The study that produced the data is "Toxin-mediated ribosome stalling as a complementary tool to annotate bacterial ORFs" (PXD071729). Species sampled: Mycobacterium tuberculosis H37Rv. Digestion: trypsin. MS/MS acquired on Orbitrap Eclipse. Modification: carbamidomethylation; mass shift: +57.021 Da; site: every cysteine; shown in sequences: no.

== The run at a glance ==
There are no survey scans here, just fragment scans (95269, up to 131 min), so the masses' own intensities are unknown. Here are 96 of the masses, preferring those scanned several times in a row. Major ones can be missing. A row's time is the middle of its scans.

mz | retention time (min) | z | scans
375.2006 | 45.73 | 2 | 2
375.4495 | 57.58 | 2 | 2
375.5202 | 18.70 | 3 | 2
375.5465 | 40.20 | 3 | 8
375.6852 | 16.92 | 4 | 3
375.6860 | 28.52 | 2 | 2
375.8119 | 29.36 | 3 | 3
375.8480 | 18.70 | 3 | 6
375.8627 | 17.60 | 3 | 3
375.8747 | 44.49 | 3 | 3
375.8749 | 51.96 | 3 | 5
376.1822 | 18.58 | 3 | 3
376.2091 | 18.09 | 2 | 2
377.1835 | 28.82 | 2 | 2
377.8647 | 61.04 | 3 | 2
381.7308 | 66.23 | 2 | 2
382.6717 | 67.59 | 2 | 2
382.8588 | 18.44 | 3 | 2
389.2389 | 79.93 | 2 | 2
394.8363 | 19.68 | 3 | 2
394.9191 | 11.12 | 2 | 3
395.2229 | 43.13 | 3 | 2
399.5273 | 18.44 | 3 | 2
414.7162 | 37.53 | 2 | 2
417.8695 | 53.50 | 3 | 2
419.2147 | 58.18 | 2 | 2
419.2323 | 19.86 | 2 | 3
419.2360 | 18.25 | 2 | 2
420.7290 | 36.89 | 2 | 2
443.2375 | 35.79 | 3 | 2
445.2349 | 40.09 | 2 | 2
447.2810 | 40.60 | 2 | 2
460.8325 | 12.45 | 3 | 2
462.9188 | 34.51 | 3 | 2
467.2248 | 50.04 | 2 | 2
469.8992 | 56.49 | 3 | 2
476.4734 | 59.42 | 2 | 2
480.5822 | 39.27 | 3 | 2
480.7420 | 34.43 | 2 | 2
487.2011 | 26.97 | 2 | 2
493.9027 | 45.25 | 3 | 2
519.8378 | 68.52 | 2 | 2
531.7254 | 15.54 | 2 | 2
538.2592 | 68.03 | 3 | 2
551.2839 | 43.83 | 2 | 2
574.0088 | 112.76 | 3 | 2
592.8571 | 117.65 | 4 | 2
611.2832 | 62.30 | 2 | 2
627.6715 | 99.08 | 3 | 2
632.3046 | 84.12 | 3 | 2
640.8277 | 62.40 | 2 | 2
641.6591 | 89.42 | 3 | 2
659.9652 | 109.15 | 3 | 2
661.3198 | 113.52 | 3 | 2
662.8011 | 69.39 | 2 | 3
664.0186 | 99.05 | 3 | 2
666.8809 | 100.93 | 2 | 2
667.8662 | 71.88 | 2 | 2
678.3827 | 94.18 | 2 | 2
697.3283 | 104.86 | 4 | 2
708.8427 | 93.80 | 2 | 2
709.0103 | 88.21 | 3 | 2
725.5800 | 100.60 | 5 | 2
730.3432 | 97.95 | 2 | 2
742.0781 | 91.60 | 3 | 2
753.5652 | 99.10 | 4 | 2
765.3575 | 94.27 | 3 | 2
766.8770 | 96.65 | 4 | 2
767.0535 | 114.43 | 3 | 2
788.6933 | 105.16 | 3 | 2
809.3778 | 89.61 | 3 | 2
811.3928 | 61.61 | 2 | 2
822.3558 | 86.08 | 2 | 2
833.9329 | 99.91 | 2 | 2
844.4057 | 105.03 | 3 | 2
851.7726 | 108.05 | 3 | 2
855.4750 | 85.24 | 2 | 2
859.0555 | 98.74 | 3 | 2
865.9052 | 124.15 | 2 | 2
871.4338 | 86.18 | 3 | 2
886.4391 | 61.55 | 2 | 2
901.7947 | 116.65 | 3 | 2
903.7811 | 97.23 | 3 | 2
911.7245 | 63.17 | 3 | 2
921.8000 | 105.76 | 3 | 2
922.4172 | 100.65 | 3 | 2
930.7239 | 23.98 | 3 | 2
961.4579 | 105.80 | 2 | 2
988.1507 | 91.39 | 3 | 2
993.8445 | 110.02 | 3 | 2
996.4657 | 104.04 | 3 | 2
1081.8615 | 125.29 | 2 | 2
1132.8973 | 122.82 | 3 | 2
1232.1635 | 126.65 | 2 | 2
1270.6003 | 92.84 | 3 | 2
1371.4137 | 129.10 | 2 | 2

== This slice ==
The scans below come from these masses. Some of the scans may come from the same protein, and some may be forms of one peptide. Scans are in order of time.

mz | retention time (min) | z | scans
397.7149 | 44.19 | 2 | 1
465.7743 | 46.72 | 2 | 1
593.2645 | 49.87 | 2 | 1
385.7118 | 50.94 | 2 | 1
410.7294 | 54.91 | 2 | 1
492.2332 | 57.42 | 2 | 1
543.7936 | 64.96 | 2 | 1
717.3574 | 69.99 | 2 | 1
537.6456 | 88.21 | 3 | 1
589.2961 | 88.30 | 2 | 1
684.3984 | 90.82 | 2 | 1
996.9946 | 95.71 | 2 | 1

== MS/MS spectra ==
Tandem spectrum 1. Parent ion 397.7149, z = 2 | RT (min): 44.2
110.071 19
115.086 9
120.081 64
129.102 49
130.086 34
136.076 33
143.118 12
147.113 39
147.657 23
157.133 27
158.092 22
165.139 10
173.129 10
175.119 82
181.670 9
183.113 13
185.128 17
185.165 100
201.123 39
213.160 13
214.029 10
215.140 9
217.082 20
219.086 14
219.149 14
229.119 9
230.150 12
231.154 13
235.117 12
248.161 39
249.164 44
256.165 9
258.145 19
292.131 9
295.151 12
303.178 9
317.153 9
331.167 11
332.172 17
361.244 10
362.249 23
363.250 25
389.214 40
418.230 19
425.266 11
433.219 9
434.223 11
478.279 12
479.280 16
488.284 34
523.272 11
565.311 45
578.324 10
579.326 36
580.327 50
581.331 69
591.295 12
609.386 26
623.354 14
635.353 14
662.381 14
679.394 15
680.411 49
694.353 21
Putative IDs:
  VESFGVR as its M+1 isotope (fairly confident)
Fragment matches:
m/z 175.119: y1 +R
m/z 478.279: y4 +FGV
m/z 565.311: y5 +S
m/z 694.353: y6 +E
m/z 229.119: b2 +VE
m/z 158.092: y1-NH3
m/z 201.123: a2
m/z 120.081: F immonium

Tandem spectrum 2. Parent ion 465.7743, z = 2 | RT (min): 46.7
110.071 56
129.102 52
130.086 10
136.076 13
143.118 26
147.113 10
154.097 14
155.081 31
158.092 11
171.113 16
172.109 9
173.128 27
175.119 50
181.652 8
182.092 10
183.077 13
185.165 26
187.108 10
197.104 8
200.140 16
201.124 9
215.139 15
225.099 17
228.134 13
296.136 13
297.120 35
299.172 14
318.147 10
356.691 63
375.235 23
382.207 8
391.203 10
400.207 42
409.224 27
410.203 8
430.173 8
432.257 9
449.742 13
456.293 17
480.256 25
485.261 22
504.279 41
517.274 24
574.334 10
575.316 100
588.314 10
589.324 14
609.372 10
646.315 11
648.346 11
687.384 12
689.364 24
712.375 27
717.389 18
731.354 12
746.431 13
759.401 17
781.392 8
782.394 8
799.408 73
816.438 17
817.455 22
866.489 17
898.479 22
Putative IDs:
  IKDWQIK (fairly confident)
Fragment matches:
m/z 147.113: y1 +K
m/z 574.334: y4 +WQI
m/z 689.364: y5 +D
m/z 817.455: y6 +K
m/z 129.102: y1-H2O
m/z 130.086: y1-NH3
Another precursor seems to contribute: QANLAVSHAESIR, charge 3, m/z 465.92; its peaks: y1 175.119, y3 375.235, y4 504.279, y5 575.316, y6 712.375, y7 799.408

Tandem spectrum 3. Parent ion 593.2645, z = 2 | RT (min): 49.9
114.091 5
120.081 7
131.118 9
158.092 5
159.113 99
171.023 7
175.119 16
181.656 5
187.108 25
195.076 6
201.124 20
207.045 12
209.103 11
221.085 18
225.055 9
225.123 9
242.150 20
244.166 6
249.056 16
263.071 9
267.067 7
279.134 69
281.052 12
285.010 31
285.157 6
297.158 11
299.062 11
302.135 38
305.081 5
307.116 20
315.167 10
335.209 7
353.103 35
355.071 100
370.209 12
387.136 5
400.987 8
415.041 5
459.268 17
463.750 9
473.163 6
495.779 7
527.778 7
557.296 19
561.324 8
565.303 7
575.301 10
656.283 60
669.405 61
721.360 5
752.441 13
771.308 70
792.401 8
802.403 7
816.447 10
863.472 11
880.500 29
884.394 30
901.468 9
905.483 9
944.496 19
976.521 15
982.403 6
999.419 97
Putative IDs:
  SVDIDGCTYR (confident)
Fragment matches:
m/z 175.119: y1 +R
m/z 656.283: y5
m/z 771.308: y6 +D
m/z 884.394: y7 +I
m/z 999.419: y8 +D
m/z 187.108: b2 +SV
m/z 302.135: b3 +D
m/z 158.092: y1-NH3
m/z 982.403: y8-NH3
m/z 159.113: a2
Another precursor seems to contribute: IQQM[+15.9949]PLGINR, charge 2, m/z 593.32; its peaks: b2 242.150, b3 370.209, y4 459.268, y6 669.405, y8 944.496

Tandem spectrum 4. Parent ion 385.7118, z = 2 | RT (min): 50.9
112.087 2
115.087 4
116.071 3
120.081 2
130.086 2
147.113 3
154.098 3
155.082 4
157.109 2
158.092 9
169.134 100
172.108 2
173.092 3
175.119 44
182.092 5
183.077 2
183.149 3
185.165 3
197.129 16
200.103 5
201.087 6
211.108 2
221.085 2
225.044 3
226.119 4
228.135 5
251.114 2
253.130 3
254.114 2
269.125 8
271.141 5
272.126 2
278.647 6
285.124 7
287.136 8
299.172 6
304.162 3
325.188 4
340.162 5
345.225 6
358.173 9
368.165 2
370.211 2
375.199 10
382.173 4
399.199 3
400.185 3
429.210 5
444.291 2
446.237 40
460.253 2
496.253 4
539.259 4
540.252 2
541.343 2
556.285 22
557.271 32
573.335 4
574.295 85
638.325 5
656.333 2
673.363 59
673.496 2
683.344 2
Putative IDs:
  PVQAAER (confident)
Fragment matches:
m/z 175.119: y1 +R
m/z 304.162: y2 +E
m/z 375.199: y3 +A
m/z 446.237: y4 +A
m/z 574.295: y5 +Q
m/z 673.363: y6 +V
m/z 197.129: b2 +PV
m/z 325.188: b3 +Q
m/z 157.109: y1-H2O
m/z 158.092: y1-NH3
m/z 287.136: y2-NH3
m/z 358.173: y3-NH3
m/z 429.210: y4-NH3
m/z 556.285: y5-H2O
m/z 557.271: y5-NH3
m/z 278.647: y5-H2O²⁺
m/z 656.333: y6-NH3
m/z 169.134: a2
m/z 172.108: internal-QA-CO
m/z 173.092: internal-AE-CO
m/z 183.077: internal-AE-H2O
m/z 200.103: internal-QA
m/z 201.087: internal-AE
m/z 228.135: internal-VQ
m/z 254.114: internal-AAE-H2O
m/z 271.141: internal-QAA
m/z 272.126: internal-AAE
m/z 299.172: internal-VQA
m/z 370.211: internal-VQAA
m/z 400.185: internal-QAAE
m/z 112.087: R-NH3 immonium

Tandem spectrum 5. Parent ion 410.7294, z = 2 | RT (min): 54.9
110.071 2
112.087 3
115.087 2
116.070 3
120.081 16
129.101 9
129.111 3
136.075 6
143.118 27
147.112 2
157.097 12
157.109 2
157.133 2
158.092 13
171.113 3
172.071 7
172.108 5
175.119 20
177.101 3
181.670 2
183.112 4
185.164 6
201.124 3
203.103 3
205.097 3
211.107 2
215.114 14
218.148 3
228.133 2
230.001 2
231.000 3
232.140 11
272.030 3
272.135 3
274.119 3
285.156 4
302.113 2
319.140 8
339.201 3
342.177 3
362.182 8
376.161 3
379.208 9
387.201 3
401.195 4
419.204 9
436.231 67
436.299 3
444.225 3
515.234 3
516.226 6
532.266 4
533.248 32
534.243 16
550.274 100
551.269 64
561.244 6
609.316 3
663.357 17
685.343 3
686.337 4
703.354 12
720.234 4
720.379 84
Putative IDs: unassigned
A peptide near this m/z would explain some peaks: VGINGFGR, charge 2, m/z 410.23; its peaks: b2 157.097, y1 175.119, y2 232.140, y3 379.208, y4 436.231, y5 550.274, y6 663.357, y7 720.379

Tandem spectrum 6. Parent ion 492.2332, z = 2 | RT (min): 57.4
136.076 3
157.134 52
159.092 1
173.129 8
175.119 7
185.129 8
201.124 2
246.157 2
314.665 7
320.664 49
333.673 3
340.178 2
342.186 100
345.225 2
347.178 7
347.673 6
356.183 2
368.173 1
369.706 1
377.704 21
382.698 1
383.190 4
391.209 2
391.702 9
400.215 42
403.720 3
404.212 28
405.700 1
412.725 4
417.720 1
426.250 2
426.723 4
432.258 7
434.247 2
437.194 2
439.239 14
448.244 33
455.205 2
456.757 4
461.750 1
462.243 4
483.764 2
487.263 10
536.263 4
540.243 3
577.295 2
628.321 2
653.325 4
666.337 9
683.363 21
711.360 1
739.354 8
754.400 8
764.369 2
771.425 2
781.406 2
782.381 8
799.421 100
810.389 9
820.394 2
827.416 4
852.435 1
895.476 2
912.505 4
Putative IDs:
  YGWTDVSR (fairly confident)
Fragment matches:
m/z 175.119: y1 +R
m/z 577.295: y5
m/z 820.394: y7 +GW
m/z 136.076: Y immonium
m/z 159.092: W immonium

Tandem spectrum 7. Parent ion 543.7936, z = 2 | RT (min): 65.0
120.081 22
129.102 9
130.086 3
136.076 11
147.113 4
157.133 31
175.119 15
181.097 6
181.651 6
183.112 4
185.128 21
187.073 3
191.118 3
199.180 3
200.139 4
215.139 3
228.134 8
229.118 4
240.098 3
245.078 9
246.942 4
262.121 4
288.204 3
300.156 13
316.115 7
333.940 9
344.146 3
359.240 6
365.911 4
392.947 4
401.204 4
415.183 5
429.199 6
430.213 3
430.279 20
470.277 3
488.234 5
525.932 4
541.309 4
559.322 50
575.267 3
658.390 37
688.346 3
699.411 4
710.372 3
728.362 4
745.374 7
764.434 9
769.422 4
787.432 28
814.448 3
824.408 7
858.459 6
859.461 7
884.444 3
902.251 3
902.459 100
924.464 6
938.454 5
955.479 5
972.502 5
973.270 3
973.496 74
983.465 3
Putative IDs:
  IADEVEAALR (confident)
Fragment matches:
m/z 175.119: y1 +R
m/z 288.204: y2 +L
m/z 359.240: y3 +A
m/z 430.279: y4 +A
m/z 559.322: y5 +E
m/z 658.390: y6 +V
m/z 787.432: y7 +E
m/z 902.459: y8 +D
m/z 973.496: y9 +A
m/z 185.128: b2 +IA
m/z 300.156: b3 +D
m/z 429.199: b4 +E
m/z 541.309: y5-H2O
m/z 769.422: y7-H2O
m/z 884.444: y8-H2O
m/z 955.479: y9-H2O
m/z 157.133: a2
m/z 401.204: a4
m/z 187.073: internal-AD
m/z 229.118: internal-EV
m/z 245.078: internal-DE
m/z 316.115: internal-ADE
m/z 344.146: internal-DEV
m/z 415.183: internal-ADEV

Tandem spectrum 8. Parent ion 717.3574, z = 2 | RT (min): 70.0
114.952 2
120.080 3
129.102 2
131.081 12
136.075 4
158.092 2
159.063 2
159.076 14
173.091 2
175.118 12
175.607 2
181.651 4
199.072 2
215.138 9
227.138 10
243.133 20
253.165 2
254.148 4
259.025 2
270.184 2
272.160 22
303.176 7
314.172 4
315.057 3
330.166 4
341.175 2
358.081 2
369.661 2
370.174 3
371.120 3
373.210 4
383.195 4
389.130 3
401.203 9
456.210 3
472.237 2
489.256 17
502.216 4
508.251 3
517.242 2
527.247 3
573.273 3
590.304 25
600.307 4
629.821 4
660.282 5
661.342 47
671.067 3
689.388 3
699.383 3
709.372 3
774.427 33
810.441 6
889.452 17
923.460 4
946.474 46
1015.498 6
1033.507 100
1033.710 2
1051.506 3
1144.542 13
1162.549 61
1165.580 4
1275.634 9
Putative IDs:
  SALESGDIATWQR (confident)
Fragment matches:
m/z 175.118: y1 +R
m/z 303.176: y2 +Q
m/z 489.256: y3 +W
m/z 590.304: y4 +T
m/z 661.342: y5 +A
m/z 774.427: y6 +I
m/z 889.452: y7 +D
m/z 946.474: y8 +G
m/z 1033.507: y9 +S
m/z 1162.549: y10 +E
m/z 1275.634: y11 +L
m/z 159.076: b2 +SA
m/z 272.160: b3 +L
m/z 401.203: b4 +E
m/z 660.282: b7 +SGD
m/z 158.092: y1-NH3
m/z 573.273: y4-NH3
m/z 1015.498: y9-H2O
m/z 508.251: y9-H2O²⁺
m/z 1144.542: y10-H2O
m/z 254.148: b3-H2O
m/z 383.195: b4-H2O
m/z 527.247: b6-H2O
m/z 131.081: a2
m/z 373.210: a4
m/z 173.091: internal-AT
m/z 215.138: internal-LE-CO
m/z 243.133: internal-LE
m/z 314.172: internal-ALE
m/z 330.166: internal-LES
m/z 389.130: internal-ESGD

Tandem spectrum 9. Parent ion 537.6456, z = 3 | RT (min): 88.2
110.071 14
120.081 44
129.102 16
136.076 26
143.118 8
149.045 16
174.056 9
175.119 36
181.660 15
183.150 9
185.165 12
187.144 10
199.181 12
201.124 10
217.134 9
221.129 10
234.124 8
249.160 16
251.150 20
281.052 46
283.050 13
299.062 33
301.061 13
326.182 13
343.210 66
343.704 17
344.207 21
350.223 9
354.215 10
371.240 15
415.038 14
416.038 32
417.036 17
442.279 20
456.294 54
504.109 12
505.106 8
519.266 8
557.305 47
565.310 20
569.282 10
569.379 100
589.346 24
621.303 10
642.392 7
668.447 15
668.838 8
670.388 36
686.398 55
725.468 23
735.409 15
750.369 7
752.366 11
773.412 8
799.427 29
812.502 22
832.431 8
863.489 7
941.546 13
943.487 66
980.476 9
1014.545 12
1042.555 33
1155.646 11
Putative IDs:
  SREALIESGVLIPAR (confident)
Fragment matches:
m/z 175.119: y1 +R
m/z 343.210: y3 +PA
m/z 456.294: y4 +I
m/z 569.379: y5 +L
m/z 668.447: y6 +V
m/z 725.468: y7 +G
m/z 812.502: y8 +S
m/z 941.546: y9 +E
m/z 557.305: b5
m/z 670.388: b6 +I
m/z 799.427: b7 +E
m/z 943.487: b9 +SG
m/z 1042.555: b10 +V
m/z 1155.646: b11 +L
m/z 326.182: y3-NH3
m/z 642.392: a6
Another precursor seems to contribute: LHVSAGIGTSPFAPVR, charge 3, m/z 536.97; its peaks: b2 251.150, y3 371.240, y4 442.279, b6 565.310, y5 589.346, y6 686.398

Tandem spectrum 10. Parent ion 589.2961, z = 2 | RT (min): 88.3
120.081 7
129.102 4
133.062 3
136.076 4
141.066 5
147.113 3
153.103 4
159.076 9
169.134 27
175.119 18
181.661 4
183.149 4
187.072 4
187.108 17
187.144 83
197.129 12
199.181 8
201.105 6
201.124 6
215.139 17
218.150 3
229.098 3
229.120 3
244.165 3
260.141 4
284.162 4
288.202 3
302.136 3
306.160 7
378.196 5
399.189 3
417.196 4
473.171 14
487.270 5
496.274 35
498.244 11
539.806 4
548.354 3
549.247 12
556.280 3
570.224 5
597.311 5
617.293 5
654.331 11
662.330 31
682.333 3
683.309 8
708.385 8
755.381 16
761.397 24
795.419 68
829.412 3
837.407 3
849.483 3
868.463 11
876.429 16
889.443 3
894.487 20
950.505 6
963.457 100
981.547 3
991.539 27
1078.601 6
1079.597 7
Putative IDs:
  TLSDVLNEMR (confident)
Fragment matches:
m/z 175.119: y1 +R
m/z 306.160: y2 +M
m/z 549.247: y4 +NE
m/z 662.330: y5 +L
m/z 761.397: y6 +V
m/z 876.429: y7 +D
m/z 963.457: y8 +S
m/z 215.139: b2 +TL
m/z 417.196: b4 +SD
m/z 197.129: b2-H2O
m/z 284.162: b3-H2O
m/z 399.189: b4-H2O
m/z 187.144: a2
m/z 201.124: internal-LS
m/z 302.136: internal-SDV
Another precursor seems to contribute: DVPMEDPILTGVAHDR, charge 3, m/z 588.96; its peaks: y4 498.244, y5 597.311, y6 654.331, y7 755.381, y8 868.463, y9 981.547, y10 1078.601

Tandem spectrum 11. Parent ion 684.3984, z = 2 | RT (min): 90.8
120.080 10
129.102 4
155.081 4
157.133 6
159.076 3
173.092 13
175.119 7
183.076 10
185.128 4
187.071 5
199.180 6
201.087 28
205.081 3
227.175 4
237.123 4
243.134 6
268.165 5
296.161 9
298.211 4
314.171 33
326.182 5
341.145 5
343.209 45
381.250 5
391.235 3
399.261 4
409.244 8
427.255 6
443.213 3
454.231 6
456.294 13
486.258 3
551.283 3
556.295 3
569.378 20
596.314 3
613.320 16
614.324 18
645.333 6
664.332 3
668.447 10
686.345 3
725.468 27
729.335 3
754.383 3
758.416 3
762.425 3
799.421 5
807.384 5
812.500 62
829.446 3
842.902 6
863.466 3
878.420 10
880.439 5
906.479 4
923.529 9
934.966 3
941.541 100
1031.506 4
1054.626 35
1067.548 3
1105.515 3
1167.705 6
Against scan 9, this peptide measures about 243.13 Da lighter. Recurring here: that scan's y1, y3, y4, y5, y6, y7, y8 and y9. Moved by the same mass: that scan's b5 to 314.171 (b3 here), b6 to 427.255 (b4 here), b7 to 556.295 (b5 here), b10 to 799.421 (b8 here).
Putative IDs:
  EALIESGVLIPAR (confident)
Fragment matches:
m/z 175.119: y1 +R
m/z 343.209: y3 +PA
m/z 456.294: y4 +I
m/z 569.378: y5 +L
m/z 668.447: y6 +V
m/z 725.468: y7 +G
m/z 812.500: y8 +S
m/z 941.541: y9 +E
m/z 1054.626: y10 +I
m/z 1167.705: y11 +L
m/z 201.087: b2 +EA
m/z 314.171: b3 +L
m/z 427.255: b4 +I
m/z 556.295: b5 +E
m/z 799.421: b8 +SGV
m/z 326.182: y3-NH3
m/z 923.529: y9-H2O
m/z 183.076: b2-H2O
m/z 296.161: b3-H2O
m/z 409.244: b4-H2O
m/z 173.092: a2
m/z 399.261: a4
m/z 157.133: internal-AL-CO
m/z 185.128: internal-AL
m/z 199.180: internal-LI-CO
m/z 227.175: internal-LI
m/z 243.134: internal-IE
m/z 298.211: internal-ALI

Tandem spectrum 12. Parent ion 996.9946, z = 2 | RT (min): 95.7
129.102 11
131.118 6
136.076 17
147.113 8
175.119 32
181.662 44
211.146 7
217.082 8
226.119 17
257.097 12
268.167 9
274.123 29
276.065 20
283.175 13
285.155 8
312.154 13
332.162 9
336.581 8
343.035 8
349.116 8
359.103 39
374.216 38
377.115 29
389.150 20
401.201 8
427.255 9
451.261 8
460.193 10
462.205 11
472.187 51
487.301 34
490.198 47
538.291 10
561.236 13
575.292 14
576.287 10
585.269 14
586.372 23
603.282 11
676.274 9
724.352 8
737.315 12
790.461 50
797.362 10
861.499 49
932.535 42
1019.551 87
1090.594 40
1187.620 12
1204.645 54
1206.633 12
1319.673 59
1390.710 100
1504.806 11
Putative IDs:
  ICDTIADNASAAGFVLGAAR (confident)
Fragment matches:
m/z 175.119: y1 +R
m/z 374.216: y4 +GAA
m/z 487.301: y5 +L
m/z 586.372: y6 +V
m/z 790.461: y8 +GF
m/z 861.499: y9 +A
m/z 932.535: y10 +A
m/z 1090.594: y12 +AS
m/z 1204.645: y13 +N
m/z 1319.673: y14 +D
m/z 1390.710: y15 +A
m/z 274.123: b2 +IC
m/z 389.150: b3 +D
m/z 490.198: b4 +T
m/z 603.282: b5 +I
m/z 1187.620: y13-NH3
m/z 472.187: b4-H2O
m/z 585.269: b5-H2O
m/z 462.205: a4
m/z 217.082: internal-DT
m/z 276.065: internal-CD
m/z 359.103: internal-CDT-H2O
m/z 377.115: internal-CDT
m/z 401.201: internal-DTIA

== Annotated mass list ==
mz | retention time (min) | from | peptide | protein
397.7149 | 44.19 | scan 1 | VESFGVR as its M+1 isotope | hsaE
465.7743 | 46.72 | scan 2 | IKDWQIK | hsaE
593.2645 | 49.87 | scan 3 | SVDIDGCTYR | dapE
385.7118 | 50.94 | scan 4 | PVQAAER | vapB47
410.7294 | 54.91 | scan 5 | no label | -
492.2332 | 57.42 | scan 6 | YGWTDVSR | dapE
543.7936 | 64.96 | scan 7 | IADEVEAALR | dapE
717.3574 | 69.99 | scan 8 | SALESGDIATWQR | Zinc metalloprotease (A0A655AJF8)
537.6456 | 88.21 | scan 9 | SREALIESGVLIPAR | vapB47
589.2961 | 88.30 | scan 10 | TLSDVLNEMR | vapB47
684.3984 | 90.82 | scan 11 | EALIESGVLIPAR | vapB47
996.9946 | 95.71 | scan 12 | ICDTIADNASAAGFVLGAAR | hsaE

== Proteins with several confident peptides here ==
- Scans 1, 2 and 12: 3 peptides of Probable hydratase (hsaE, I6XHH5). These scans cover residues 145-171 and 216-222 of its 261 residues.
- Scans 3, 6 and 7: 3 peptides of Putative succinyl-diaminopimelate desuccinylase DapE (dapE, P9WHS9). These scans cover residues 28-37, 208-217 and 303-310 of its 354 residues.
- Scans 4, 9, 10 and 11: 4 peptides of Antitoxin VapB47 (vapB47, P9WF23). These scans cover residues 47-68 and 87-96 of its 99 residues.